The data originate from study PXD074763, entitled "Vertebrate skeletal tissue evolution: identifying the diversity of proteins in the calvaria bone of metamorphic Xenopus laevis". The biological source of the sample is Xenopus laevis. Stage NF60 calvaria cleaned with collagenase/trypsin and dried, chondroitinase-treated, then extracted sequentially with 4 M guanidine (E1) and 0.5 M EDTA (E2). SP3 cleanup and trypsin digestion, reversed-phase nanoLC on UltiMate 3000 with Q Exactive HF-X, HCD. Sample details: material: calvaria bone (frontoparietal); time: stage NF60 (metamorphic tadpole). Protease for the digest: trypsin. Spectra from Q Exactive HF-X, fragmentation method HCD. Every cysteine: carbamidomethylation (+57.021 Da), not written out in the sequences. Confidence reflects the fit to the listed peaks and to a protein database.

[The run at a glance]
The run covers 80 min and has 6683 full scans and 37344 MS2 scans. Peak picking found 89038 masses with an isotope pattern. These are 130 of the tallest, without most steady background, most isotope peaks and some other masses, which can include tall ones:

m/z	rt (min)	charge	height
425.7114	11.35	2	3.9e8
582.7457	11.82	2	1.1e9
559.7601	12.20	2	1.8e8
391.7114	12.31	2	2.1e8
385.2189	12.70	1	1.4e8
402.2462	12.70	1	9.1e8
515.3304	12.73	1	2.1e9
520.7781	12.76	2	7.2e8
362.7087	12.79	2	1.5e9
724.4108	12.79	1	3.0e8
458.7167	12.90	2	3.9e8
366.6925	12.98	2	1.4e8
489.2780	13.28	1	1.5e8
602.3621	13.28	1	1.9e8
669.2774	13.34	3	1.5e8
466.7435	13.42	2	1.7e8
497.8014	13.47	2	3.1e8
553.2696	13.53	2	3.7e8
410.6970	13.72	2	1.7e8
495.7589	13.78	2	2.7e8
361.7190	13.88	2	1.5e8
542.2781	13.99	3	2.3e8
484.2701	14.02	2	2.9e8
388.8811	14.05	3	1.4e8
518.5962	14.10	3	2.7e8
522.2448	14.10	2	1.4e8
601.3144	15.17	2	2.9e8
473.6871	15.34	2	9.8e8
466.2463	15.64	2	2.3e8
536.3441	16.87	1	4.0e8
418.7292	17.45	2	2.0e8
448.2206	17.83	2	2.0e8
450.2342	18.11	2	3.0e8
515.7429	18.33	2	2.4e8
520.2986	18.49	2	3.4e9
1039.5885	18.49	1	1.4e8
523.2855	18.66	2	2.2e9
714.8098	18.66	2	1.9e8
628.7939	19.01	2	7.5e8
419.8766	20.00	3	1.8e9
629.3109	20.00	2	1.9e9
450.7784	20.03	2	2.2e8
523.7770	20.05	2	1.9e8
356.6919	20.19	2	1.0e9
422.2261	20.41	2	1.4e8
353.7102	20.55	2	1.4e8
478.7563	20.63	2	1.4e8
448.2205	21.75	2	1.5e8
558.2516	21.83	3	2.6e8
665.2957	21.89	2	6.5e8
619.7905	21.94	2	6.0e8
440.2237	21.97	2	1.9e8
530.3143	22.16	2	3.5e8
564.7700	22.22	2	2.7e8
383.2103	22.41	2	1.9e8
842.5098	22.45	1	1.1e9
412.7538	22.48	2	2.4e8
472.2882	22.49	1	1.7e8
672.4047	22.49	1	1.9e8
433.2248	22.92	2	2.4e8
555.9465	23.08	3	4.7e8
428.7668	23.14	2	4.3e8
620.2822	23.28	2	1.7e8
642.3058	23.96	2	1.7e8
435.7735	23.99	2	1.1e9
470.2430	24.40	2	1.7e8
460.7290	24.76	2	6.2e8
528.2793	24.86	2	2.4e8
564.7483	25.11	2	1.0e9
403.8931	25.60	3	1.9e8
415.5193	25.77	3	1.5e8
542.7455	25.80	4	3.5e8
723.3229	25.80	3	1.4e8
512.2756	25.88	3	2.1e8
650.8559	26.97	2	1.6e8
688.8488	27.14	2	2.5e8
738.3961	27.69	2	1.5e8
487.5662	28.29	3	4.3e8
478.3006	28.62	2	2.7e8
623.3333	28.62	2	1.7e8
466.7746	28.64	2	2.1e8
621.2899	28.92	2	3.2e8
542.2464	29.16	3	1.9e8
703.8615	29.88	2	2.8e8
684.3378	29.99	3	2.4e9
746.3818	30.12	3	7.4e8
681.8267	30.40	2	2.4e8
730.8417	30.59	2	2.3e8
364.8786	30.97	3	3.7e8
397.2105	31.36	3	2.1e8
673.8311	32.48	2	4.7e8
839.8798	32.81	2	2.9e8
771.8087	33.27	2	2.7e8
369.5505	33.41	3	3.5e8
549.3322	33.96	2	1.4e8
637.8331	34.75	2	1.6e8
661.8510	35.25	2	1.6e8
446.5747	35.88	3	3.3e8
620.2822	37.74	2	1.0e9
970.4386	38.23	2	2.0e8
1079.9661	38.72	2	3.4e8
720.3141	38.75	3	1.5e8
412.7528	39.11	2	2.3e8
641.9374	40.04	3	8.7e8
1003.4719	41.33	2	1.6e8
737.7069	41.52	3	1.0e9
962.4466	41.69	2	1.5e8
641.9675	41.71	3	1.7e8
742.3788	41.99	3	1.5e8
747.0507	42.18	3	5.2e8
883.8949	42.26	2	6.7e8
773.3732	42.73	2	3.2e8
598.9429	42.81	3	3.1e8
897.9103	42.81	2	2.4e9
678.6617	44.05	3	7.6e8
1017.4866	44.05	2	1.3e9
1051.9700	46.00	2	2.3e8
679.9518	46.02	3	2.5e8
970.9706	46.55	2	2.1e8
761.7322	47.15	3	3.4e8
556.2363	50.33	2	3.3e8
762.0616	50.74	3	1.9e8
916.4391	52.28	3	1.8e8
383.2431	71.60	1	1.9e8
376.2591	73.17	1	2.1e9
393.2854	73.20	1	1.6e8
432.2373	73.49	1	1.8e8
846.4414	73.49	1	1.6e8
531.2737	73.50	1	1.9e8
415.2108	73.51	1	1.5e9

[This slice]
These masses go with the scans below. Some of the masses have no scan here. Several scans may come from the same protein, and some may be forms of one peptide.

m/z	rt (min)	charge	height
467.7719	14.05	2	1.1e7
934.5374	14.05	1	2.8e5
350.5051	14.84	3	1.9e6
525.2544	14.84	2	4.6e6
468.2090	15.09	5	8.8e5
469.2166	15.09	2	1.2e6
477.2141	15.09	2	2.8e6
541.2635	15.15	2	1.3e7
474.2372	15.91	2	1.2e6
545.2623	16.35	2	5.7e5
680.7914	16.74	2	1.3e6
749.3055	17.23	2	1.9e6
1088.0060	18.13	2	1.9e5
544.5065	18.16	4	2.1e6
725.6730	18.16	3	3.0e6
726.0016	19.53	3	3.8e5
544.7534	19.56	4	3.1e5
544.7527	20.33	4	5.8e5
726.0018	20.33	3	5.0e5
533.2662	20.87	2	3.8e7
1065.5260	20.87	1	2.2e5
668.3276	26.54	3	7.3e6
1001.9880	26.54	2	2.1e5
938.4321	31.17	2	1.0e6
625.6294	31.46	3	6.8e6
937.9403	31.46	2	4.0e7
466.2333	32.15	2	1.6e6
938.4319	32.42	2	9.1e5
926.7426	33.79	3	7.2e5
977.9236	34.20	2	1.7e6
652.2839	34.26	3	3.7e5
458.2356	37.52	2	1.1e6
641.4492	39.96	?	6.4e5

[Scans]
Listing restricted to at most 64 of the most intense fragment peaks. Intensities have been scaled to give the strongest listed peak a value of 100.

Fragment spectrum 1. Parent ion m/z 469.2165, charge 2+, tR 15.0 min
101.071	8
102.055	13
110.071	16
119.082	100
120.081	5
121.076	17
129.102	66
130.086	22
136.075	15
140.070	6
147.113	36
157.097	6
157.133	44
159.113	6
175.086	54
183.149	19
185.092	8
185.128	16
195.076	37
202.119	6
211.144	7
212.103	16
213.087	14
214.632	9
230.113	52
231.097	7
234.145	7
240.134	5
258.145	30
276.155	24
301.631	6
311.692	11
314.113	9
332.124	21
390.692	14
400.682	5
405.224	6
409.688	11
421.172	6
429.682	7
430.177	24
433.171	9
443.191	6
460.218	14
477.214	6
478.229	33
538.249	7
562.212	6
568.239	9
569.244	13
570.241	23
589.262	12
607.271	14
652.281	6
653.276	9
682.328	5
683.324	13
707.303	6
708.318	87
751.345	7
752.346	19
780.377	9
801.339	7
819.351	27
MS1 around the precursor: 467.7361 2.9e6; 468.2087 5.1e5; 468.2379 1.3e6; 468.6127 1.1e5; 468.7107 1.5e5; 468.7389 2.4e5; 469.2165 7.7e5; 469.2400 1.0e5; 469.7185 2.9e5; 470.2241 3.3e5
Peptide: TQTEW(+15.99)EK
Estimated confidence: probable, 90%
Ions assigned:
mz,ion
708.318,y5
129.102,y1-H2O
230.113,b2
147.113,y1
478.229,y3
258.145,y2-H2O
819.351,y6-NH3
276.155,y2
130.086,y1-NH3
212.103,b2-H2O
460.218,y3-H2O
213.087,b2-NH3
607.271,y4
102.055,imm E
589.262,y4-H2O
409.688,y6-H2O++
433.171,TEW(+15.99) internal
101.071,imm Q
202.119,a2
562.212,TEW(+15.99)E internal

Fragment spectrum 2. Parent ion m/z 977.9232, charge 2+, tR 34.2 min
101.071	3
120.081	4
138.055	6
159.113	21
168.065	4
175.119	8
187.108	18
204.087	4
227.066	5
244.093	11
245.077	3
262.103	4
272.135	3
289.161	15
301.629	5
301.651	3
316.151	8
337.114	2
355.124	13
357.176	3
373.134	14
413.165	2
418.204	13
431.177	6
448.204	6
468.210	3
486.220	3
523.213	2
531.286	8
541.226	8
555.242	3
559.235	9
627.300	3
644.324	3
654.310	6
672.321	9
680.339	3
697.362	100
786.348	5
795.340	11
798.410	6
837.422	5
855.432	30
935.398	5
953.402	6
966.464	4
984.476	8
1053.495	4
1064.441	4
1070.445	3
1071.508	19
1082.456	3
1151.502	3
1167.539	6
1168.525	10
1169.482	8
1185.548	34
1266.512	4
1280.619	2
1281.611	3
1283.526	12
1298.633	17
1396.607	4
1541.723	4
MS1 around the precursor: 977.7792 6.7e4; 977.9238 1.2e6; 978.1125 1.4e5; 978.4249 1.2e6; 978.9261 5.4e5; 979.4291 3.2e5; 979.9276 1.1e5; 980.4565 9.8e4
Peptide: SVEDQLNSEGTPS(+79.97)LENR
Estimated confidence: confident, 99%
Ions assigned:
mz,ion
697.362,y6-H3PO4
1185.548,y11-H3PO4
855.432,y8-H3PO4
159.113,a2
1071.508,y10-H3PO4
187.108,b2
1298.633,y12-H3PO4
289.161,y2
373.134,EDQ internal
355.124,EDQ-H2O internal
418.204,y3
1283.526,y11
244.093,DQ internal
795.340,y6
672.321,b6
559.235,b5
1169.482,y10
984.476,y9-H3PO4
175.119,y1
541.226,b5-H2O
531.286,y4
316.151,b3
431.177,b4
798.410,y7-H3PO4
654.310,b6-H2O
953.402,y8
227.066,ED-H2O internal
935.398,y8-H2O
1541.723,y14-H3PO4
1064.441,y9-H2O
1396.607,y12
101.071,imm Q
644.324,a6
357.176,DQL internal
245.077,ED internal
486.220,EDQL internal
1082.456,y9
272.135,y2-NH3
413.165,b4-H2O

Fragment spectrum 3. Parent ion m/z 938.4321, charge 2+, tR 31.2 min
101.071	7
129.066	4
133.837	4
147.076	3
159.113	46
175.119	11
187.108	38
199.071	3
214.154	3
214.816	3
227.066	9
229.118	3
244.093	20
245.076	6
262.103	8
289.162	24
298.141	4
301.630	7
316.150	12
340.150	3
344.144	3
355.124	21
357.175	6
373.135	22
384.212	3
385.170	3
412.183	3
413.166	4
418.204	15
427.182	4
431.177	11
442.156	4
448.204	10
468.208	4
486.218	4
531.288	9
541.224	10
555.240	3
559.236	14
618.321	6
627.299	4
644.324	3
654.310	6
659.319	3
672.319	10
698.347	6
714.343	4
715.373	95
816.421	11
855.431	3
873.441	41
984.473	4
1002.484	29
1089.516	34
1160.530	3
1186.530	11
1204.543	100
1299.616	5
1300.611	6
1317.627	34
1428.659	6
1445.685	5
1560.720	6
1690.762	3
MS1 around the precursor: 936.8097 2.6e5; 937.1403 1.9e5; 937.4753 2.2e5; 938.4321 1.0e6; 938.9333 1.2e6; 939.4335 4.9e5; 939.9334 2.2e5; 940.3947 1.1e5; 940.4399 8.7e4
Relative to scan 2, this peptide measures about 78.98 Da lighter. The peaks in common include scan 2's b3, b4, b5, b6, y1, y2, y3 and y4. Moved by the same mass: scan 2's y11 to 1204.543, y12 to 1317.627.
Peptide: SVEDQLN(+0.98)SEGTPSLENR
Estimated confidence: confident, 99%
Ions assigned:
mz,ion
1204.543,y11
715.373,y6
159.113,a2
873.441,y8
187.108,b2
1089.516,y10
1317.627,y12
1002.484,y9
289.162,y2
373.135,EDQ internal
355.124,EDQ-H2O internal
244.093,DQ internal
418.204,y3
559.236,b5
316.150,b3
816.421,y7
431.177,b4
175.119,y1
1186.530,y11-H2O
541.224,b5-H2O
672.319,b6
227.066,ED-H2O internal
531.288,y4
101.071,imm Q
357.175,DQL internal
1560.720,y14
245.076,ED internal
1300.611,y12-NH3
1428.659,y13-NH3
618.321,y5
654.310,b6-H2O
698.347,y6-NH3
1299.616,y12-H2O
1445.685,y13
413.166,b4-H2O
714.343,y13-H2O++
984.473,y9-H2O
298.141,b3-H2O
486.218,EDQL internal
659.319,y12++
855.431,y8-H2O
344.144,VED internal
229.118,VE internal
644.324,a6
385.170,EGTP internal

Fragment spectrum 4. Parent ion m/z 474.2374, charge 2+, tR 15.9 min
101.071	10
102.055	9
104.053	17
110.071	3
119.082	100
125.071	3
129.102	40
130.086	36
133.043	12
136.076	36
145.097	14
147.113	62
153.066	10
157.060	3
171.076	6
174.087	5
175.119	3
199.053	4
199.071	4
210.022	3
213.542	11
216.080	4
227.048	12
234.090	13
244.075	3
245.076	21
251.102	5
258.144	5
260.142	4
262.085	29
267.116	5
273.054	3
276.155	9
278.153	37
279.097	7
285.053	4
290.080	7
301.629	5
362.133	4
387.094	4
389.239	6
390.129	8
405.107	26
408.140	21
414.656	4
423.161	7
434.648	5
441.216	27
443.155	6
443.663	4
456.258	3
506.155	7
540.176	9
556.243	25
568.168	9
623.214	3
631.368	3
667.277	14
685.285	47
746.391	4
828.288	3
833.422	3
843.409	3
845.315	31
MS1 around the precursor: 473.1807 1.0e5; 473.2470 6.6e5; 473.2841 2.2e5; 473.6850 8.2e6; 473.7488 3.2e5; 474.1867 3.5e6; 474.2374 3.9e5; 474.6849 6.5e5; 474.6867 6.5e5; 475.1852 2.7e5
Peptide: NSDEIIEK
Estimated confidence: confident, 99%
Ions assigned:
mz,ion
147.113,y1
129.102,y1-H2O
130.086,y1-NH3
102.055,imm E
276.155,y2
389.239,y3
258.144,y2-H2O
174.087,a2
746.391,y6
631.368,y5
833.422,y7

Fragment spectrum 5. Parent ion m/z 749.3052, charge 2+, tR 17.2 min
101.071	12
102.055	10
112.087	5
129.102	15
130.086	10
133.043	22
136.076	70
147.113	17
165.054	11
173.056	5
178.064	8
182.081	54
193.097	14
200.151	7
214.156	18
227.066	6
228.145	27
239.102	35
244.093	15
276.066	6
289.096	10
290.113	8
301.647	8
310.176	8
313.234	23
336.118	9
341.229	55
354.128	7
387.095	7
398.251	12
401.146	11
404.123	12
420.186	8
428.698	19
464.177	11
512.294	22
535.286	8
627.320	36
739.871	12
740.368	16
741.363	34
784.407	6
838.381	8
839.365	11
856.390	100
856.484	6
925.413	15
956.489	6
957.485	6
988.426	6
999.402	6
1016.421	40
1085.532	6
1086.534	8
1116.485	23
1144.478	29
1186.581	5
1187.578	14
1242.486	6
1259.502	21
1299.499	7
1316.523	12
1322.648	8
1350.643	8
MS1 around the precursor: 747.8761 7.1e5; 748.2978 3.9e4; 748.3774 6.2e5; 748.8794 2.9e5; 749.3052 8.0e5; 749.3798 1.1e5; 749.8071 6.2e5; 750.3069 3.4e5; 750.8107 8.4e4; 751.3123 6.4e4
Peptide: RAIGNDNDCQDGY
Estimated confidence: confident, 99%
Ions assigned:
mz,ion
856.390,b8
136.076,imm Y
341.229,b3
182.081,y1
1016.421,b9
627.320,b6
239.102,y2
741.363,b7
1144.478,b10
228.145,b2
1116.485,a10
313.234,a3
133.043,imm C(cam)
512.294,b5
1259.502,b11
428.698,b8++
244.093,QD internal
398.251,b4
1316.523,b12
101.071,imm Q
404.123,DCQ internal
464.177,y4-H2O
839.365,b8-NH3
289.096,CQ internal
336.118,y3-H2O
838.381,b8-H2O
420.186,b8-NH3++
1299.499,b12-NH3
200.151,a2
354.128,y3
276.066,DC internal
988.426,a9
999.402,b9-NH3
1242.486,b11-NH3
112.087,imm R-NH3
173.056,DG internal

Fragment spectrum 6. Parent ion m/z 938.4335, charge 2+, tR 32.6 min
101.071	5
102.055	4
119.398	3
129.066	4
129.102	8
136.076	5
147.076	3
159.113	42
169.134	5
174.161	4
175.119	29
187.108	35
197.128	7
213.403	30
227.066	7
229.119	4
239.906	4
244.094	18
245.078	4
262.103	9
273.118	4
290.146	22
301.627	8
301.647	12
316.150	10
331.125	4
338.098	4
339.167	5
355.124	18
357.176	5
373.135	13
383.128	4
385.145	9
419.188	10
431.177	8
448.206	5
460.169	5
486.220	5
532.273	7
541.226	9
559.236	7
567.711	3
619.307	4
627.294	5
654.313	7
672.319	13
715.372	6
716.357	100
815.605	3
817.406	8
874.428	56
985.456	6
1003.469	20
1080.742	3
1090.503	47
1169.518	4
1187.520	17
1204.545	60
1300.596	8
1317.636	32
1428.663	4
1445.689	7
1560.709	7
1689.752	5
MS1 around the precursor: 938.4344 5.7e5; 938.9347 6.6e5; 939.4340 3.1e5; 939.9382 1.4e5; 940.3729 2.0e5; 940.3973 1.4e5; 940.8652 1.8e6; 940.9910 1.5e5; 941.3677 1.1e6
Same precursor as scan 3. A modification may sit on another residue here, which would move the fragments between the two sites. Recurring here: that scan's b4, b5, b6, y1, y11, y12, y13 and y14.
Peptide: SVEDQLNSEGTPSLEN(+0.98)R
Estimated confidence: confident, 99%
Ions assigned:
mz,ion
716.357,y6
1204.545,y11
874.428,y8
1090.503,y10
159.113,a2
187.108,b2
1317.636,y12
175.119,y1
290.146,y2
1003.469,y9
244.094,DQ internal
355.124,EDQ-H2O internal
1187.520,y11-NH3
373.135,EDQ internal
672.319,b6
316.150,b3
419.188,y3
541.226,b5-H2O
817.406,y7
431.177,b4
1300.596,y12-NH3
654.313,b6-H2O
227.066,ED-H2O internal
559.236,b5
1445.689,y13
532.273,y4
1560.709,y14
985.456,y9-H2O
1689.752,y15
486.220,EDQL internal
101.071,imm Q
357.176,DQL internal
245.078,ED internal
1428.663,y13-NH3
102.055,imm E
331.125,NSE internal
619.307,y5
273.118,y2-NH3
229.119,VE internal

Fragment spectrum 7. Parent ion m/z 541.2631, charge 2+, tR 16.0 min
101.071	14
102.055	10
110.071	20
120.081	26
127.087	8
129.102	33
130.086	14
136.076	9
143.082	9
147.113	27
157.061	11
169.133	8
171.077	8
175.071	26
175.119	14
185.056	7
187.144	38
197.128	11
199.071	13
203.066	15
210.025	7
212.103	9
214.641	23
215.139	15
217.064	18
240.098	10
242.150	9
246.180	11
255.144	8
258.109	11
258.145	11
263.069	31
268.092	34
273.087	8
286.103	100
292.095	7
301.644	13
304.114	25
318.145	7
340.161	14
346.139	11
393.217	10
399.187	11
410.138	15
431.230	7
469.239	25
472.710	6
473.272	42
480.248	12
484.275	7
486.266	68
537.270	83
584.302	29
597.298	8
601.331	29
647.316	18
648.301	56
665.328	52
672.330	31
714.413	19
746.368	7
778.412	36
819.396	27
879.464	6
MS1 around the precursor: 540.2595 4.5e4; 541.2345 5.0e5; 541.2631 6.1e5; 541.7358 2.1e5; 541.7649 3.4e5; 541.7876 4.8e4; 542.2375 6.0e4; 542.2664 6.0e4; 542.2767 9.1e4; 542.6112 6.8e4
Peptide: DSTLQGSM(+15.99)VK
Estimated confidence: confident, 99%
Ions assigned:
mz,ion
286.103,b3-H2O
537.270,y5
648.301,y6-NH3
665.328,y6
473.272,y5-CH4SO
778.412,y7
129.102,y1-H2O
601.331,y6-CH4SO
147.113,y1
175.071,a2
304.114,b3
714.413,y7-CH4SO
647.316,y6-H2O
203.066,b2
130.086,y1-NH3
101.071,imm Q
480.248,y4
246.180,y2
399.187,b4-H2O
393.217,y3
185.056,b2-H2O
292.095,GSM(+15.99) internal
431.230,y8-H2O++
879.464,y8

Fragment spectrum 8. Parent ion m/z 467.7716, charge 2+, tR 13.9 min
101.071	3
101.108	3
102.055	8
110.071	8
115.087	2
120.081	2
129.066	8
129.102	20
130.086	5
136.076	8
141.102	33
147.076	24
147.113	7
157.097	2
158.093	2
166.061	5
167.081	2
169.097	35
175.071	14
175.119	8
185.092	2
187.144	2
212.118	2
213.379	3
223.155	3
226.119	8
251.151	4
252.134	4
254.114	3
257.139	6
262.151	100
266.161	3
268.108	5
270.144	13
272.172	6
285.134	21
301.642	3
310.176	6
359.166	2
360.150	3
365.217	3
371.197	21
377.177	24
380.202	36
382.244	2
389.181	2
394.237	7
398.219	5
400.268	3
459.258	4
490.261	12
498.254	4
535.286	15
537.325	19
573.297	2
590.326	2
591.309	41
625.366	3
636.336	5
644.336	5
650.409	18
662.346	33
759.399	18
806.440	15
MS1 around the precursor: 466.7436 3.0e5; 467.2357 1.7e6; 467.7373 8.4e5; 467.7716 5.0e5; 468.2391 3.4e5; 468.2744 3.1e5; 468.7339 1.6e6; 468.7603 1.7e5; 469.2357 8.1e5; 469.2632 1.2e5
Peptide: KGLTPQYK
Estimated confidence: confident, 98%
Ions assigned:
mz,ion
169.097,b2-NH3
129.102,y1-H2O
806.440,y7
535.286,y4
136.076,imm Y
147.113,y1
310.176,y2
130.086,y1-NH3
636.336,y5
459.258,parent-NH3++
625.366,b6
101.071,imm Q
101.108,a1
382.244,b4-H2O

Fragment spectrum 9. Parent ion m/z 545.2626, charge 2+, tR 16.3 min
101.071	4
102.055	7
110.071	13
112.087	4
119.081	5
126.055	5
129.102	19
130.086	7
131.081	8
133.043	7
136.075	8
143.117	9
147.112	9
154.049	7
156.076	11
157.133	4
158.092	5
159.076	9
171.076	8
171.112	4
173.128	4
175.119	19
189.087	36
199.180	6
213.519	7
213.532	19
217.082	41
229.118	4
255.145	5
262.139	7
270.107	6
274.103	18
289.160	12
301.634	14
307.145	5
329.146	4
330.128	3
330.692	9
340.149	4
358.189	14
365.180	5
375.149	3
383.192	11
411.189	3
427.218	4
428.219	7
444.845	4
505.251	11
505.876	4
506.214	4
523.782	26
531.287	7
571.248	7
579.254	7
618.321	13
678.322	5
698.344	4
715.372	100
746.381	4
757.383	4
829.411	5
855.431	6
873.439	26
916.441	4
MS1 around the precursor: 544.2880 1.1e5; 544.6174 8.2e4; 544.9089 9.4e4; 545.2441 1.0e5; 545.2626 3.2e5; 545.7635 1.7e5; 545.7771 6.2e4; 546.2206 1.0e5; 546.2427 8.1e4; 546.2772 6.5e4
Compared with scan 3, the neutral mass is about 786.34 Da lighter. Shared peaks include that scan's y1, y2, y4, y5, y6 and y8.
Peptide: SEGTPSLENR
Estimated confidence: confident, 99%
Ions assigned:
mz,ion
715.372,y6
217.082,b2
189.087,a2
873.439,y8
175.119,y1
274.103,b3
358.189,y6++
618.321,y5
289.160,y2
159.076,GT internal
131.081,GT-CO internal
428.219,y8-H2O++
531.287,y4
102.055,imm E
855.431,y8-H2O
158.092,y1-NH3
698.344,y6-NH3
112.087,imm R-NH3
427.218,PSLE internal
375.149,b4

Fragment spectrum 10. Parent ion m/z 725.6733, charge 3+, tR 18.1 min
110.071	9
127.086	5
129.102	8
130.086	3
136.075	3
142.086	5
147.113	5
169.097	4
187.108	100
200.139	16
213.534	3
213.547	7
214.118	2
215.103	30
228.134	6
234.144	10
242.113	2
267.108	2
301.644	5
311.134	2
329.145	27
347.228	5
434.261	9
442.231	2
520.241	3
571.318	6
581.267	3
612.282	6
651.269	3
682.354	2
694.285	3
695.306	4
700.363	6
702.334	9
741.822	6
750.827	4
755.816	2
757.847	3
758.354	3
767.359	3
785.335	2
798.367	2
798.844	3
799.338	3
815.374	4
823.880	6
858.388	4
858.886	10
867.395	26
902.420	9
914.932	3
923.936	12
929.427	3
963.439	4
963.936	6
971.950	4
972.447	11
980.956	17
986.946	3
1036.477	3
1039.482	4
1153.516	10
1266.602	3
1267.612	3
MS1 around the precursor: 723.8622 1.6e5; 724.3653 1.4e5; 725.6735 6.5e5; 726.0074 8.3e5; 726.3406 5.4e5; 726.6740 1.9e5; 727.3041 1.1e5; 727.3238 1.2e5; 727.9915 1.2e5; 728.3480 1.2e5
Peptide: DVNLSNEHLNHSDEHSLSK
Estimated confidence: confident, 99%
Ions assigned:
mz,ion
187.108,a2
215.103,b2
329.145,b3
867.395,y15++
980.956,y17++
200.139,NL-CO internal
923.936,y16++
972.447,y17-NH3++
234.144,y2
1153.516,y10
858.886,y15-NH3++
110.071,imm H
434.261,y4
902.420,y8
702.334,y12++
129.102,y1-H2O
228.134,NL internal
571.318,y5
823.880,y14++
700.363,y6
347.228,y3
147.113,y1
1039.482,y9
971.950,y17-H2O++
858.388,y15-H2O++
914.932,y16-H2O++
758.354,y13-H2O++ iso1
1267.612,y11 iso1
520.241,y9++
1266.602,y11
130.086,y1-NH3
757.847,y13-H2O++
311.134,b3-H2O
682.354,y6-H2O
267.108,EH internal
214.118,VN internal
442.231,b4
798.367,y7-NH3

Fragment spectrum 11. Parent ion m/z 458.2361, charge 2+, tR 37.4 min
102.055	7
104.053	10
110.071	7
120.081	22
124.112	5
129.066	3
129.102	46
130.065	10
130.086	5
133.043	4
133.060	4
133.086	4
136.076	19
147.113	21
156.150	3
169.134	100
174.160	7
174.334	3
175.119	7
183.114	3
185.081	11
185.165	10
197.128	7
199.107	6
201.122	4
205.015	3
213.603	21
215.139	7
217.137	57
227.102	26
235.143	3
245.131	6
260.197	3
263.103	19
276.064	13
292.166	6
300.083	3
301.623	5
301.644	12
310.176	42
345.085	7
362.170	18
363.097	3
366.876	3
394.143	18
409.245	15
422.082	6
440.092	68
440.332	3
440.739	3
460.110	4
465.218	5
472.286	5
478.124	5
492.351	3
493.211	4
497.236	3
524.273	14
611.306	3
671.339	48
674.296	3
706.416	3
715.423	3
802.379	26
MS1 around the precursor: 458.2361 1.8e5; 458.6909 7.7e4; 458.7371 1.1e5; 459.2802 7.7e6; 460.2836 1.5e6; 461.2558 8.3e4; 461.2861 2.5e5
Peptide: LMFDVYK
Estimated confidence: confident, 99%
Ions assigned:
mz,ion
217.137,a2
671.339,y5
129.102,y1-H2O
310.176,y2
802.379,y6
120.081,imm F
147.113,y1
136.076,imm Y
394.143,MFD internal
362.170,FDV internal
409.245,y3
524.273,y4
104.053,imm M
292.166,y2-H2O
245.131,b2
130.086,y1-NH3
493.211,MFDV internal

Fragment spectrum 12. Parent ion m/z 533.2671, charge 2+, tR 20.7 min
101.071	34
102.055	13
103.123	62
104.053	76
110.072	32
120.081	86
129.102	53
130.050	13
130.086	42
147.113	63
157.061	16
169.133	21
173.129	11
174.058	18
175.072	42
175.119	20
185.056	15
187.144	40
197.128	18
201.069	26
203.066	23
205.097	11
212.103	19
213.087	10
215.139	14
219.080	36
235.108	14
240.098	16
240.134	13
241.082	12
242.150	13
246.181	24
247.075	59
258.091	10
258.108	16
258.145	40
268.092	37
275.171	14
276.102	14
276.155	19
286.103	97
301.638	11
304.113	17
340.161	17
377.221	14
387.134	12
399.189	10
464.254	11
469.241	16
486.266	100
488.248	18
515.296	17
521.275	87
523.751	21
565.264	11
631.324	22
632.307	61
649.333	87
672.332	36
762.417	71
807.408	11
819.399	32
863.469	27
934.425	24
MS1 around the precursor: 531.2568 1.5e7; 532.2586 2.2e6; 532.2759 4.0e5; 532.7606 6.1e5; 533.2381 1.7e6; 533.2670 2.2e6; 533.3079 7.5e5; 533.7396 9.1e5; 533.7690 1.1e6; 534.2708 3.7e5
Relative to scan 7, this peptide measures about 15.99 Da lighter. The peaks in common include that scan's b2, b3, y1 and y2. Moved by the same mass: that scan's y3 to 377.221, y4 to 464.254, y5 to 521.275, y6 to 649.333, y7 to 762.417.
Peptide: DSTLQGSMVK
Estimated confidence: confident, 99%
Ions assigned:
mz,ion
286.103,b3-H2O
649.333,y6
521.275,y5
104.053,imm M
762.417,y7
147.113,y1
632.307,y6-NH3
129.102,y1-H2O
175.072,a2
130.086,y1-NH3
187.144,TL-CO internal
219.080,SM internal
101.071,imm Q
863.469,y8
201.069,SM-H2O internal
246.181,y2
203.066,b2
631.324,y6-H2O
197.128,TL-H2O internal
304.113,b3
185.056,b2-H2O
215.139,TL internal
276.102,GSM internal
377.221,y3
242.150,LQ internal
464.254,y4
399.189,b4-H2O
258.091,GSM-H2O internal

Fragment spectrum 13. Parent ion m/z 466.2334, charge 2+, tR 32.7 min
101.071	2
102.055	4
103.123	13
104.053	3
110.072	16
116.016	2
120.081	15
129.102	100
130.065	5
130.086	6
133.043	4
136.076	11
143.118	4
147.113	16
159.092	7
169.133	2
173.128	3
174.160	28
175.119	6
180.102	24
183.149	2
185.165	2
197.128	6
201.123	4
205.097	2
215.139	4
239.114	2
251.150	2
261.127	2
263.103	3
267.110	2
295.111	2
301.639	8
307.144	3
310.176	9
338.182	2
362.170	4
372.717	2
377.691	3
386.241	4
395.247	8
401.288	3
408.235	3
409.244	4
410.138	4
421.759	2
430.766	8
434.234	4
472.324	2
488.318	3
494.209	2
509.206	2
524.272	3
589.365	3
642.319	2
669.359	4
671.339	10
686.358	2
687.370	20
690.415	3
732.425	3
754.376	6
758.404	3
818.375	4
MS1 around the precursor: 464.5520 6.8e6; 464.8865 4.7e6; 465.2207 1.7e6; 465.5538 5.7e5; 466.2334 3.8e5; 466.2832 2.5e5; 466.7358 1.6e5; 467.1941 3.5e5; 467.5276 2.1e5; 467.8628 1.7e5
Against scan 11, the neutral mass is about 15.99 Da heavier. Shared peaks include that scan's y1, y2, y3, y4 and y5. Shifted by that mass: that scan's b2 to 261.127, y6 to 818.375.
Peptide: LM(+15.99)FDVYK
Estimated confidence: confident, 99%
Ions assigned:
mz,ion
129.102,y1-H2O
147.113,y1
120.081,imm F
136.076,imm Y
671.339,y5
310.176,y2
754.376,y6-CH4SO
197.128,b2-CH4SO
130.086,y1-NH3
818.375,y6
434.234,parent-CH4SO++
409.244,y3
104.053,imm M
524.272,y4
261.127,b2

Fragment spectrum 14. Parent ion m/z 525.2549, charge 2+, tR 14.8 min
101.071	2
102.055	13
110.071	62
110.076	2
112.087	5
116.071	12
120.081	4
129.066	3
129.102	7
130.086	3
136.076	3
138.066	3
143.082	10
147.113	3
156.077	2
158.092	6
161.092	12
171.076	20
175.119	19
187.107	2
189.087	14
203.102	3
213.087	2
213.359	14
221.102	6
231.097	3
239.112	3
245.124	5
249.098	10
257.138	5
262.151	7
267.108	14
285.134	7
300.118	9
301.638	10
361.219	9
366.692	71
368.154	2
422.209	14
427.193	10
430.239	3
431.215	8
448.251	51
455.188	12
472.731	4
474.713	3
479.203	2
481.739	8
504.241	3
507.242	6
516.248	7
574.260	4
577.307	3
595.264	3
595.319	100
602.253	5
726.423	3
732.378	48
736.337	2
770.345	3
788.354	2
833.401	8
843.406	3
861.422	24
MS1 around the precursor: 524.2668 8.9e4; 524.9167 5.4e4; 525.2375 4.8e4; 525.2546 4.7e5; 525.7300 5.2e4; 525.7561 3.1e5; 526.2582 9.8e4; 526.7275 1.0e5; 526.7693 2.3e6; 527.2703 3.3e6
Peptide: STEHFSVSR
Estimated confidence: confident, 99%
Ions assigned:
mz,ion
595.319,y5
366.692,y6++
110.071,imm H
448.251,y4
732.378,y6
861.422,y7
171.076,b2-H2O
175.119,y1
189.087,b2
422.209,y7-H2O++
267.108,EH internal
102.055,imm E
161.092,a2
455.188,b4
249.098,EH-H2O internal
427.193,a4
300.118,b3-H2O
361.219,y3
481.739,y8++
431.215,y7++
516.248,parent-H2O++
262.151,y2
285.134,HF internal
158.092,y1-NH3
245.124,y2-NH3
257.138,HF-CO internal
112.087,imm R-NH3
602.253,b5
472.731,y8-H2O++
120.081,imm F
574.260,a5
203.102,TE-CO internal
577.307,y5-H2O
231.097,TE internal
843.406,y7-H2O
430.239,y4-H2O
239.112,EH-CO internal
770.345,b7-H2O
368.154,TEH internal
213.087,TE-H2O internal
788.354,b7
187.107,SV internal

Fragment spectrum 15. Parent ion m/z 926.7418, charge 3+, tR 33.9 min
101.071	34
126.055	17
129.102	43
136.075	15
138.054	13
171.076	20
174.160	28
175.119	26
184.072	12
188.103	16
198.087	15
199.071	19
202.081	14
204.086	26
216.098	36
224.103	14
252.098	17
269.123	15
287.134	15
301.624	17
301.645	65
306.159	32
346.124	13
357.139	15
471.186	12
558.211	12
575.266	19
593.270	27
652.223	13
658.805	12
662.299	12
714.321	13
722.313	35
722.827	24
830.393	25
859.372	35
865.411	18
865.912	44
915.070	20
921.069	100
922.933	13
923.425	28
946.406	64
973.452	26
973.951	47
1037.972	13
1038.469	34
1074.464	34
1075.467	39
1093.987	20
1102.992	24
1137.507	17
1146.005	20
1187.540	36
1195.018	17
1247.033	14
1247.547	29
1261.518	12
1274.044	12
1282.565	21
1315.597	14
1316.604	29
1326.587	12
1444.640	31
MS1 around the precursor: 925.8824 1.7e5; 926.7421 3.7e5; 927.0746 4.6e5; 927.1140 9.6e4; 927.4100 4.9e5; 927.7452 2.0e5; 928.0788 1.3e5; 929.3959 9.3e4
Peptide: QSASNSEETDATLEQLQSHESAEMR
Estimated confidence: confident, 99%
Ions assigned:
mz,ion
921.069,parent-NH3+++
946.406,y8
973.951,y17++ iso1
1075.467,y9 iso1
1187.540,y10
216.098,b2
722.313,y6
859.372,y7
101.071,a1
1074.464,y9
306.159,y2
1444.640,y12
593.270,y5
973.452,y17++
175.119,y1
722.827,y12++
1093.987,y19-NH3++
1146.005,y20++
575.266,y5-H2O
199.071,b2-NH3
865.411,y15++
188.103,a2
357.139,b4-NH3
269.123,b3-H2O
287.134,b3
198.087,b2-H2O
1315.597,y11
202.081,SN internal
1037.972,y18++
714.321,y12-NH3++
346.124,SEE internal
922.933,y16++
558.211,b6-NH3
184.072,SN-H2O internal
471.186,b5-NH3

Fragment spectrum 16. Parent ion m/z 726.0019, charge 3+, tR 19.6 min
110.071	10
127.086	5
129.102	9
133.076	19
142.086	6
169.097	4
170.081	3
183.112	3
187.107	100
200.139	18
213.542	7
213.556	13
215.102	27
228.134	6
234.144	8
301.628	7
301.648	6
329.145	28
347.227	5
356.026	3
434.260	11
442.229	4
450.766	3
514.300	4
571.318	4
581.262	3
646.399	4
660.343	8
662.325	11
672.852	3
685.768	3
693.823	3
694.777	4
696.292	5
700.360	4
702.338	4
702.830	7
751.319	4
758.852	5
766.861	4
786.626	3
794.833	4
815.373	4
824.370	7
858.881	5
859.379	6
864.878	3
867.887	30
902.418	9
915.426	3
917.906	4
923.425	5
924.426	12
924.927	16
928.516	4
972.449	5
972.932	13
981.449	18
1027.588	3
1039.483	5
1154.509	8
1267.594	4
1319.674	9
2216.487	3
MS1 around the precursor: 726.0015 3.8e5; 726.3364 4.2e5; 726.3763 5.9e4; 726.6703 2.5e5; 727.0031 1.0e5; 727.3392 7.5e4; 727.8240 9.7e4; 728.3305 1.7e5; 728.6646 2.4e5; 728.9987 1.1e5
Against scan 10, the neutral mass is about 0.99 Da heavier. Shared peaks include scan 10's b4, y2, y3, y4, y5, y6, y8 and y9. Shifted by that mass, divided by the ion's charge: that scan's y10 to 1154.509, y11 to 1267.594, y12++ to 702.830, y14++ to 824.370, y15++ to 867.887.
Peptide: DVNLSNEHLN(+0.98)HSDEHSLSK
Estimated confidence: probable, 95%
Ions assigned:
mz,ion
187.107,a2
867.887,y15++
329.145,b3
215.102,b2
200.139,NL-CO internal
981.449,y17++
924.927,y16++ iso1
972.932,y17-NH3++
924.426,y16++
434.260,y4
110.071,imm H
129.102,y1-H2O
902.418,y8
1154.509,y10
234.144,y2
824.370,y14++
702.830,y12++
859.379,y15-NH3++
228.134,NL internal
972.449,y17-H2O++
1039.483,y9
347.227,y3
858.881,y15-H2O++
794.833,b14-NH3++
442.229,b4
571.318,y5
700.360,y6
1267.594,y11
693.823,y12-H2O++
915.426,y16-H2O++

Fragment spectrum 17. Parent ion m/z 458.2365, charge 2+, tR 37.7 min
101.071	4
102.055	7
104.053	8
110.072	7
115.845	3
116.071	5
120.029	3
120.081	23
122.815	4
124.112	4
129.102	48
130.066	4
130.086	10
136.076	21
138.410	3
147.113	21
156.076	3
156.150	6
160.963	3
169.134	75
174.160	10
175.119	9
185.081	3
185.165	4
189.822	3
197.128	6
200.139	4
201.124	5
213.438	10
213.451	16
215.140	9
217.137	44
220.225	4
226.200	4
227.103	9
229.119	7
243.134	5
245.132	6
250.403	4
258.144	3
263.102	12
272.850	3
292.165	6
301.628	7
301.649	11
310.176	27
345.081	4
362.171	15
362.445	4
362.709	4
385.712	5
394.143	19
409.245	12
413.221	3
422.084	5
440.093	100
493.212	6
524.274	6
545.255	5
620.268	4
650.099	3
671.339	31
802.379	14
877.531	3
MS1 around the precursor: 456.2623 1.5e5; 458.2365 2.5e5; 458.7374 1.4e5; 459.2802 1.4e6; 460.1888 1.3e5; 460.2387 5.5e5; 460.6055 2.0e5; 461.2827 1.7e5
Same precursor as scan 11 and at about the same time. Recurring here: scan 11's b2, y1, y2, y3, y4, y5 and y6.
Peptide: LMFDVYK
Estimated confidence: confident, 99%
Ions assigned:
mz,ion
129.102,y1-H2O
217.137,a2
671.339,y5
310.176,y2
120.081,imm F
147.113,y1
136.076,imm Y
394.143,MFD internal
362.171,FDV internal
802.379,y6
409.245,y3
130.086,y1-NH3
104.053,imm M
493.212,MFDV internal
524.274,y4
292.165,y2-H2O
245.132,b2

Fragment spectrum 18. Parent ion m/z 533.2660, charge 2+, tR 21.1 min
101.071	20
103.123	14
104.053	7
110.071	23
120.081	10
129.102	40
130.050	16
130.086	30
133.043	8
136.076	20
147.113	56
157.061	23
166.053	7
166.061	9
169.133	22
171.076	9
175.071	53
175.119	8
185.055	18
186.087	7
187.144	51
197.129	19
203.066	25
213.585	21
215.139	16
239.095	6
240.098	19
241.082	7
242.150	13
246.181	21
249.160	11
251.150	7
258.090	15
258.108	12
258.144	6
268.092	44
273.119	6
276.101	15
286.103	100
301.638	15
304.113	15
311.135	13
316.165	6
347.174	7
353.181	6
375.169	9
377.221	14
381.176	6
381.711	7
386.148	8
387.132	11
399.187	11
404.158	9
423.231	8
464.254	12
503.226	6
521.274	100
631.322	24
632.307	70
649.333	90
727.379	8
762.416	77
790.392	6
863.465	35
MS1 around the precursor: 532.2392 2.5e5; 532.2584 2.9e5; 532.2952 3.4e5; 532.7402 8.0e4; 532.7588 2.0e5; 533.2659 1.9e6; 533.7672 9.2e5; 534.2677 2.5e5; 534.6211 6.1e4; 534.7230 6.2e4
Same precursor as scan 12 and at about the same time. Recurring here: scan 12's y1, y2, y3, y4, y5, y6, y7 and y8.
Peptide: DSTLQGSMVK
Estimated confidence: confident, 99%
Ions assigned:
mz,ion
286.103,b3-H2O
521.274,y5
649.333,y6
762.416,y7
632.307,y6-NH3
147.113,y1
175.071,a2
187.144,TL-CO internal
129.102,y1-H2O
863.465,y8
130.086,y1-NH3
203.066,b2
631.322,y6-H2O
246.181,y2
101.071,imm Q
197.129,TL-H2O internal
185.055,b2-H2O
215.139,TL internal
258.090,GSM-H2O internal
304.113,b3
276.101,GSM internal
377.221,y3
242.150,LQ internal
464.254,y4
399.187,b4-H2O
375.169,GSMV internal
404.158,QGSM internal
423.231,y8-H2O++
186.087,QG internal
381.711,y7++
104.053,imm M
316.165,y6-H2O++
273.119,QGS internal

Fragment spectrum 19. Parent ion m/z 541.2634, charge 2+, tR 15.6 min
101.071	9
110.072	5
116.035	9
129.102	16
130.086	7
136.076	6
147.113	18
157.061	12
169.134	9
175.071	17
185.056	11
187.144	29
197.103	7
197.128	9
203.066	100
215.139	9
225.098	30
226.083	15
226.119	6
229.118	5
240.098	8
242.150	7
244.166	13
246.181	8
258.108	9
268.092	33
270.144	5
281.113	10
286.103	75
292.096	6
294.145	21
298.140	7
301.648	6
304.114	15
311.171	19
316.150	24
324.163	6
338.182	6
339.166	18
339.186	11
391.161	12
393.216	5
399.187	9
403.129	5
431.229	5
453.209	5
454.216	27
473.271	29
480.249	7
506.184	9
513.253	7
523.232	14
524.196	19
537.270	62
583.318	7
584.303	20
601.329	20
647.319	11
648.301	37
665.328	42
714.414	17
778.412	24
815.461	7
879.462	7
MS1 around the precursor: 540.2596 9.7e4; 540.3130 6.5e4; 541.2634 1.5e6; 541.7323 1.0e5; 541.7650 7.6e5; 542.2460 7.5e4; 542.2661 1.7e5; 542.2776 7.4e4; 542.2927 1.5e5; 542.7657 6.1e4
The same precursor as scan 7 and at about the same time. Shared peaks include that scan's y1, y2, y3, y4, y5, y6, y7 and y8.
Peptide: DSTLQGSM(+15.99)VK
Estimated confidence: confident, 99%
Ions assigned:
mz,ion
203.066,b2
286.103,b3-H2O
537.270,y5
665.328,y6
648.301,y6-NH3
187.144,TL-CO internal
473.271,y5-CH4SO
778.412,y7
601.329,y6-CH4SO
147.113,y1
175.071,a2
714.414,y7-CH4SO
129.102,y1-H2O
304.114,b3
647.319,y6-H2O
185.056,b2-H2O
197.128,TL-H2O internal
215.139,TL internal
101.071,imm Q
399.187,b4-H2O
246.181,y2
879.462,y8
242.150,LQ internal
480.249,y4
815.461,y8-CH4SO
130.086,y1-NH3
324.163,y6-H2O++
292.096,GSM(+15.99) internal
393.216,y3
431.229,y8-H2O++

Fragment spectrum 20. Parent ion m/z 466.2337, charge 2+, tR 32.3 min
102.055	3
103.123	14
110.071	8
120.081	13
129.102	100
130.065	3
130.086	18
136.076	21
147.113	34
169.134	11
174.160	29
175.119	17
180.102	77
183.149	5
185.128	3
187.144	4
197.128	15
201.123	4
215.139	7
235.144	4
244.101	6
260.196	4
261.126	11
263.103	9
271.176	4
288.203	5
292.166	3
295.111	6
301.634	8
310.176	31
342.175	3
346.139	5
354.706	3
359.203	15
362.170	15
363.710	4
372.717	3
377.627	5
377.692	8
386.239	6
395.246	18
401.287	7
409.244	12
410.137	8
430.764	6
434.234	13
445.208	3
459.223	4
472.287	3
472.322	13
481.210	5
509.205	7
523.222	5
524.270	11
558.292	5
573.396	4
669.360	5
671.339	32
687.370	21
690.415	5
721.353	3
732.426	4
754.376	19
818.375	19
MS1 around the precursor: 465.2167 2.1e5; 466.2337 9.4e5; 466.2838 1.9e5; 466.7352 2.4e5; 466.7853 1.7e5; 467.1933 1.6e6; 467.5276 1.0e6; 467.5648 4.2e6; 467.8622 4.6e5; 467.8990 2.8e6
Same precursor as scan 13 and at about the same time. Recurring here: that scan's b2, y1, y2, y3, y4, y5 and y6.
Peptide: LM(+15.99)FDVYK
Estimated confidence: confident, 99%
Ions assigned:
mz,ion
129.102,y1-H2O
147.113,y1
671.339,y5
310.176,y2
136.076,imm Y
754.376,y6-CH4SO
818.375,y6
130.086,y1-NH3
197.128,b2-CH4SO
362.170,FDV internal
434.234,parent-CH4SO++
120.081,imm F
409.244,y3
261.126,b2
524.270,y4
410.137,M(+15.99)FD internal
509.205,M(+15.99)FDV internal
558.292,b5-CH4SO
523.222,b4
459.223,b4-CH4SO
292.166,y2-H2O
721.353,b6-CH4SO

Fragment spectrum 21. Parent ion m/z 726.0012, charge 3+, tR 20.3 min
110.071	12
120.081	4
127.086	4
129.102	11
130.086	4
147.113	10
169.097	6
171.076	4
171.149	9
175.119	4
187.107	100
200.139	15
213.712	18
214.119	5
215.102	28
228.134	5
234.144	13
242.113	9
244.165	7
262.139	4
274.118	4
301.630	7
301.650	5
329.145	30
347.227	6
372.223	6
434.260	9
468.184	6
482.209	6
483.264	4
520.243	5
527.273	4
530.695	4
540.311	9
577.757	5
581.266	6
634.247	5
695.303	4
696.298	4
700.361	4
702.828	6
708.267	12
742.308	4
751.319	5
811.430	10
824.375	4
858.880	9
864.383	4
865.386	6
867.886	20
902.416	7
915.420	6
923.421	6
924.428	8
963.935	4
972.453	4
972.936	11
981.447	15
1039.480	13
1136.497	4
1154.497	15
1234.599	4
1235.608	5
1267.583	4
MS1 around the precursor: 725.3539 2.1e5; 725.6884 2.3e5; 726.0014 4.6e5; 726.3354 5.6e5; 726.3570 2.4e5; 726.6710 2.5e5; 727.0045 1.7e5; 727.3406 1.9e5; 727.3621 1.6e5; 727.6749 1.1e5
The same precursor as scan 16. Recurring here: that scan's y9, y10, y11, y12++, y14++, y15++, y16++ and y17++.
Peptide: DVNLSNEHLN(+0.98)HSDEHSLSK
Estimated confidence: confident, 99%
Ions assigned:
mz,ion
187.107,a2
329.145,b3
215.102,b2
867.886,y15++
200.139,NL-CO internal
1154.497,y10
981.447,y17++
1039.480,y9
234.144,y2
110.071,imm H
972.936,y17-NH3++
129.102,y1-H2O
147.113,y1
858.880,y15-H2O++
434.260,y4
924.428,y16++
902.416,y8
468.184,SNEH internal
347.227,y3
915.420,y16-H2O++
702.828,y12++
214.119,VN internal
520.243,y9++
228.134,NL internal
577.757,y10++
130.086,y1-NH3
700.361,y6
1136.497,y10-H2O
1267.583,y11
824.375,y14++

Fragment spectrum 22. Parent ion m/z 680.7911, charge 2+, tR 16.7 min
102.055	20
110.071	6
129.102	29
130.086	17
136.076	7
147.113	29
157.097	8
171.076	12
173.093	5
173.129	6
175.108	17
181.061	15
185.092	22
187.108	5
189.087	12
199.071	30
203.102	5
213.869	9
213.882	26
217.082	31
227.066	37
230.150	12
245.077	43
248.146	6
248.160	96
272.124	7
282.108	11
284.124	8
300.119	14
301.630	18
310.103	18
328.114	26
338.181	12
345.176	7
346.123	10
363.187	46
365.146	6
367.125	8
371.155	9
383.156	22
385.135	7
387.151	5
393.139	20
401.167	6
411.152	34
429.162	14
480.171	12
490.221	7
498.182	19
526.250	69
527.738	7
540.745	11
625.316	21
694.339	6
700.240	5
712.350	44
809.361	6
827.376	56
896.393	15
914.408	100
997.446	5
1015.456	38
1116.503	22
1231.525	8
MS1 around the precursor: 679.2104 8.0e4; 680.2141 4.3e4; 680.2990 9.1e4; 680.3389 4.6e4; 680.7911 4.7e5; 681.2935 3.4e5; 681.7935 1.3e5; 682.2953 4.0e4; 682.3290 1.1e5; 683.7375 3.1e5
Peptide: EDTTSN(+0.98)SVYDTK
Estimated confidence: confident, 99%
Ions assigned:
mz,ion
914.408,y8
248.160,y2
526.250,y4
827.376,y7
363.187,y3
712.350,y6
245.077,b2
1015.456,y9
227.066,b2-H2O
217.082,a2
129.102,y1-H2O
147.113,y1
328.114,b3-H2O
1116.503,y10
185.092,TT-H2O internal
625.316,y5
102.055,a1
130.086,y1-NH3
175.108,TT-CO internal
896.393,y8-H2O
429.162,b4-H2O
171.076,TS-H2O internal
230.150,y2-H2O
189.087,TS internal
346.123,b3
1231.525,y11
345.176,y3-H2O
136.076,imm Y
694.339,y6-H2O
809.361,y7-H2O
187.108,SV internal
997.446,y9-H2O
203.102,TT internal

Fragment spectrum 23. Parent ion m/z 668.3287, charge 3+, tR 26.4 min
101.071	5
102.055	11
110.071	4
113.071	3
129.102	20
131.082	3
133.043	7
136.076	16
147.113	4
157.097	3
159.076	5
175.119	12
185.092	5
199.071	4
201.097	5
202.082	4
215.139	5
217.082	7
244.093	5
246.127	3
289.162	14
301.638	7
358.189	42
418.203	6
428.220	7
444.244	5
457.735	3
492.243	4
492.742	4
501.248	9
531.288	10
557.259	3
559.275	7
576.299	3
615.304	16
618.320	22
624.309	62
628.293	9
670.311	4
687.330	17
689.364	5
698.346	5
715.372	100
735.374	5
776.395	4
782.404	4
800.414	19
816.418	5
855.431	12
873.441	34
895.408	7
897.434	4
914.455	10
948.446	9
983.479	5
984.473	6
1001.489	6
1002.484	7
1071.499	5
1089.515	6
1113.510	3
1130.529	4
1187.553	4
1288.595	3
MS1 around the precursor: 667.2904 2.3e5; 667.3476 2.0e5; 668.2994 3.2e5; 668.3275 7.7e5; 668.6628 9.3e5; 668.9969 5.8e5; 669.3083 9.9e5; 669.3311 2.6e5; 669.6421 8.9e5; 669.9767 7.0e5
Relative to scan 9, the neutral mass is about 913.45 Da heavier. Recurring here: scan 9's y1, y2, y4, y5, y6, y6++ and y8. Shifted by that mass: scan 9's b2 to 1130.529 (b10 here), b3 to 1187.553 (b11 here), b4 to 1288.595 (b12 here).
Peptide: KSVEDQLNSEGTPSLENR
Estimated confidence: confident, 99%
Ions assigned:
mz,ion
715.372,y6
358.189,y6++
873.441,y8
618.320,y5
800.414,b7
687.330,b6
289.162,y2
855.431,y8-H2O
175.119,y1
102.055,imm E
531.288,y4
914.455,b8
501.248,b9++
1002.484,y9
217.082,SE internal
428.220,y8-H2O++
559.275,b5
418.203,y3
1089.515,y10
1001.489,b9
816.418,y7
101.071,imm Q
244.093,DQ internal
185.092,PS internal
159.076,GT internal
1071.499,y10-H2O
444.244,b4
698.346,y6-NH3
983.479,b9-H2O
492.742,b9-H2O++ iso1
202.082,NS internal
782.404,b7-H2O
897.434,b8-NH3
1130.529,b10
492.243,b9-H2O++
1187.553,b11
199.071,SE-H2O internal
157.097,PS-CO internal
557.259,b10-NH3++
131.082,GT-CO internal
1113.510,b10-NH3
457.735,b8++
1288.595,b12
Probable co-eluting peptide: LGHIQDACYGDSGGPMVTK, charge 3, m/z 669.31; its peaks: y1 147.113, y7 689.364, b7 735.374, y8 776.395, b8 895.408, y10 948.446

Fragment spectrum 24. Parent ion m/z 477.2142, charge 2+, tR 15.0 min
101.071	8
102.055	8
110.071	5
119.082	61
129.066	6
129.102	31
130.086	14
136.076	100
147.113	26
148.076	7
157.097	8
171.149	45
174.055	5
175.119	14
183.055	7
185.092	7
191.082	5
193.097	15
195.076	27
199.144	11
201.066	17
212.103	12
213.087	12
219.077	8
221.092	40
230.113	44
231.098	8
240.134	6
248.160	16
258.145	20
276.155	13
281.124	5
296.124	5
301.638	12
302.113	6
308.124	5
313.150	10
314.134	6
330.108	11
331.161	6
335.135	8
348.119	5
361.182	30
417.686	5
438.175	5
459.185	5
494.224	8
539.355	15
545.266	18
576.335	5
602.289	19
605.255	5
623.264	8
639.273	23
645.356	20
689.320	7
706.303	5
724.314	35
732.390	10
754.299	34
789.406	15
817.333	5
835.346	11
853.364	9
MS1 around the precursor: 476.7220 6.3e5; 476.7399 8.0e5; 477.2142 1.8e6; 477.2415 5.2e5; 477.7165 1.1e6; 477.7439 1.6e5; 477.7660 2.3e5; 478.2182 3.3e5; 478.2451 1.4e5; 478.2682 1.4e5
Relative to scan 1, this peptide measures about 16.00 Da heavier. Shared peaks include scan 1's b2, y1 and y2. Shifted by that mass: that scan's y3 to 494.224, y4 to 623.264, y5 to 724.314.
Peptide: TQTEW(+31.99)EK
Estimated confidence: probable, 90%
Ions assigned:
mz,ion
230.113,b2
724.314,y5
129.102,y1-H2O
147.113,y1
258.145,y2-H2O
130.086,y1-NH3
276.155,y2
213.087,b2-NH3
212.103,b2-H2O
835.346,y6-NH3
313.150,b3-H2O
494.224,y3
102.055,imm E
623.264,y4
101.071,imm Q
331.161,b3
314.134,b3-NH3
706.303,y5-H2O
605.255,y4-H2O
417.686,y6-H2O++

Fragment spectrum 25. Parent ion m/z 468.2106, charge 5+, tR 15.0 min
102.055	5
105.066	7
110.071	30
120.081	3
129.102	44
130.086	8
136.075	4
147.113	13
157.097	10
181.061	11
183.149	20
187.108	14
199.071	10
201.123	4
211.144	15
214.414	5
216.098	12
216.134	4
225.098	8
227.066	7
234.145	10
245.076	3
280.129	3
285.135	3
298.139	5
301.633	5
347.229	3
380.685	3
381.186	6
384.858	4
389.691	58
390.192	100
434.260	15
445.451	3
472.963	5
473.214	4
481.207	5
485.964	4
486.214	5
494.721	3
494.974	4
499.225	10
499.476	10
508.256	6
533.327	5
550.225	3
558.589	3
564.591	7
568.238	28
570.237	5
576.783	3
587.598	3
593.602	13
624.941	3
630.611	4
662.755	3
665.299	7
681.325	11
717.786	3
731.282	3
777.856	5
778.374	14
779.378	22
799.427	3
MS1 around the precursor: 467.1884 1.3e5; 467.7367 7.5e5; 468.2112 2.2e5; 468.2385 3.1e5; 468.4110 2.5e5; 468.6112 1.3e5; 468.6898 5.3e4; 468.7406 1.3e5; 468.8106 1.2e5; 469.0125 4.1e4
Peptide: EDVSQSHEDASHSEEHVSLSK
Estimated confidence: confident, 99%
Ions assigned:
mz,ion
129.102,y1-H2O
110.071,imm H
434.260,y4
593.602,y16+++
147.113,y1
234.145,y2
130.086,y1-NH3
227.066,b2-H2O
564.591,y15+++
665.299,y18+++
508.256,y9++
777.856,y14++
102.055,a1
533.327,y5
384.858,y10+++
216.134,y2-H2O
576.783,y10++
245.076,b2
347.229,y3
799.427,y7

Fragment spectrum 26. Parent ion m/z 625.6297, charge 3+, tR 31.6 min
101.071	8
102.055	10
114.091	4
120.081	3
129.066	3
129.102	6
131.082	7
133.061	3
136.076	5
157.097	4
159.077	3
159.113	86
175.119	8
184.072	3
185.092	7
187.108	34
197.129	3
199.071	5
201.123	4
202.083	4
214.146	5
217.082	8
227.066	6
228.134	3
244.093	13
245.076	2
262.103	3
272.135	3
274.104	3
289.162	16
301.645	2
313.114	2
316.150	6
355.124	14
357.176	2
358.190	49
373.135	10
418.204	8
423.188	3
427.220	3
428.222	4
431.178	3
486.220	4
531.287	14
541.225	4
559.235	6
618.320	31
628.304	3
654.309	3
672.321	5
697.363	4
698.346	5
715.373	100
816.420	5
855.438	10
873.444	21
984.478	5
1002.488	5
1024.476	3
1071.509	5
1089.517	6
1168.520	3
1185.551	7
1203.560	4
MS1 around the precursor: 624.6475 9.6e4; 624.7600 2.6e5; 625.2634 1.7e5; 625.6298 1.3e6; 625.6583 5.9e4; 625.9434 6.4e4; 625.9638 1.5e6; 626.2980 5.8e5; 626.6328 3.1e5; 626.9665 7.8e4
Against scan 3, the neutral mass is about 0.98 Da lighter. Recurring here: scan 3's y3, y4, y5, y6, y7, y8, y9 and y10. Moved by the same mass: scan 3's y11 to 1203.560.
Peptide: SVEDQLNSEGTPSLENR
Estimated confidence: confident, 99%
Ions assigned:
mz,ion
715.373,y6
159.113,a2
358.190,y6++
187.108,b2
618.320,y5
873.444,y8
289.162,y2
355.124,EDQ-H2O internal
531.287,y4
244.093,DQ internal
373.135,EDQ internal
102.055,imm E
855.438,y8-H2O
418.204,y3
217.082,SE internal
175.119,y1
101.071,imm Q
1185.551,y11-H2O
185.092,PS internal
131.082,GT-CO internal
227.066,ED-H2O internal
559.235,b5
316.150,b3
1089.517,y10
1071.509,y10-H2O
698.346,y6-NH3
672.321,b6
1002.488,y9
816.420,y7
199.071,SE-H2O internal
984.478,y9-H2O
428.222,y8-H2O++
202.083,NS internal
697.363,y6-H2O
157.097,PS-CO internal
1203.560,y11
486.220,EDQL internal
201.123,SL internal
541.225,b5-H2O
228.134,LN internal
159.077,GT internal
654.309,b6-H2O
431.178,b4
427.220,PSLE internal
184.072,NS-H2O internal
272.135,y2-NH3
274.104,SEG internal
357.176,DQL internal
245.076,ED internal

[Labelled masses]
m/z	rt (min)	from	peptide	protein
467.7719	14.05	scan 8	KGLTPQYK	Dentin matrix acidic phosphoprotein 1 (A0A8J0UA39)
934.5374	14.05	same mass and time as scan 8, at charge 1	KGLTPQYK	Dentin matrix acidic phosphoprotein 1 (A0A8J0UA39)
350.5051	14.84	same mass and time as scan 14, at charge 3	STEHFSVSR	Dentin matrix acidic phosphoprotein 1 (A0A8J0UA39)
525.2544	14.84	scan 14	STEHFSVSR	Dentin matrix acidic phosphoprotein 1 (A0A8J0UA39)
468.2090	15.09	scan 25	EDVSQSHEDASHSEEHVSLSK	Dentin matrix acidic phosphoprotein 1 (A0A8J0UA39)
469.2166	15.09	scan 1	TQTEW(+15.99)EK	Dentin matrix acidic phosphoprotein 1 (A0A8J0UA39)
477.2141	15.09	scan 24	TQTEW(+31.99)EK	Dentin matrix acidic phosphoprotein 1 (A0A8J0UA39)
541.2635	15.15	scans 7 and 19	DSTLQGSM(+15.99)VK	Dentin matrix acidic phosphoprotein 1 (A0A8J0UA39)
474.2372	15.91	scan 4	NSDEIIEK	Dentin matrix acidic phosphoprotein 1 (A0A8J0UA39)
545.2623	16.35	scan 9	SEGTPSLENR	Dentin matrix acidic phosphoprotein 1 (A0A8J0UA39)
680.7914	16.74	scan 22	EDTTSN(+0.98)SVYDTK	Dentin matrix acidic phosphoprotein 1 (A0A8J0UA39)
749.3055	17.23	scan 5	RAIGNDNDCQDGY	Dentin matrix acidic phosphoprotein 1 (A0A8J0UA39)
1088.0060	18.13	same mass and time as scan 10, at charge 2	DVNLSNEHLNHSDEHSLSK	Dentin matrix acidic phosphoprotein 1 (A0A8J0UA39)
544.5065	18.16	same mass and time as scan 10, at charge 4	DVNLSNEHLNHSDEHSLSK	Dentin matrix acidic phosphoprotein 1 (A0A8J0UA39)
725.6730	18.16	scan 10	DVNLSNEHLNHSDEHSLSK	Dentin matrix acidic phosphoprotein 1 (A0A8J0UA39)
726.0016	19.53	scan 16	DVNLSNEHLN(+0.98)HSDEHSLSK	Dentin matrix acidic phosphoprotein 1 (A0A8J0UA39)
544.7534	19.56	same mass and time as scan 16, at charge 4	DVNLSNEHLN(+0.98)HSDEHSLSK	Dentin matrix acidic phosphoprotein 1 (A0A8J0UA39)
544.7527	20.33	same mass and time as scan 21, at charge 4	DVNLSNEHLN(+0.98)HSDEHSLSK	Dentin matrix acidic phosphoprotein 1 (A0A8J0UA39)
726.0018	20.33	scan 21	DVNLSNEHLN(+0.98)HSDEHSLSK	Dentin matrix acidic phosphoprotein 1 (A0A8J0UA39)
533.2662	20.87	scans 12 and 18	DSTLQGSMVK	Dentin matrix acidic phosphoprotein 1 (A0A8J0UA39)
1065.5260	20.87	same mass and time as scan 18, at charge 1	DSTLQGSMVK	Dentin matrix acidic phosphoprotein 1 (A0A8J0UA39)
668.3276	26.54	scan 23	KSVEDQLNSEGTPSLENR	Dentin matrix acidic phosphoprotein 1 (A0A8J0UA39)
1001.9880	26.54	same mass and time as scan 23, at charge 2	KSVEDQLNSEGTPSLENR	Dentin matrix acidic phosphoprotein 1 (A0A8J0UA39)
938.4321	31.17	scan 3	SVEDQLN(+0.98)SEGTPSLENR	Dentin matrix acidic phosphoprotein 1 (A0A8J0UA39)
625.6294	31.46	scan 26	SVEDQLNSEGTPSLENR	Dentin matrix acidic phosphoprotein 1 (A0A8J0UA39)
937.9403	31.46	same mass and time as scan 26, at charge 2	SVEDQLNSEGTPSLENR	Dentin matrix acidic phosphoprotein 1 (A0A8J0UA39)
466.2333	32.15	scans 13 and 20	LM(+15.99)FDVYK	Dentin matrix acidic phosphoprotein 1 (A0A8J0UA39)
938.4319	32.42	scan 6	SVEDQLNSEGTPSLEN(+0.98)R	Dentin matrix acidic phosphoprotein 1 (A0A8J0UA39)
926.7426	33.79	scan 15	QSASNSEETDATLEQLQSHESAEMR	Dentin matrix acidic phosphoprotein 1 (A0A8J0UA39)
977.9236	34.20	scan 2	SVEDQLNSEGTPS(+79.97)LENR	Dentin matrix acidic phosphoprotein 1 (A0A8J0UA39)
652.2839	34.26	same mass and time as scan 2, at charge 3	SVEDQLNSEGTPS(+79.97)LENR	Dentin matrix acidic phosphoprotein 1 (A0A8J0UA39)
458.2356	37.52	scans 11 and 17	LMFDVYK	Dentin matrix acidic phosphoprotein 1 (A0A8J0UA39)
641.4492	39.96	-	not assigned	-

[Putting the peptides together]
- Scans 1, 2, 3, 4, 5, 6, 7, 8, 9, 10, 11, 12, 13, 14, 15, 16, 17, 18, 19, 20, 21, 22, 23, 24, 25 and 26: 14 peptides of Dentin matrix acidic phosphoprotein 1 (LOC108706126, A0A8J0UA39). These scans cover residues 52-59, 120-126, 193-200, 327-354, 409-429, 468-486, 583-607, 625-645, 707-713 and 715-727 of its 727 residues.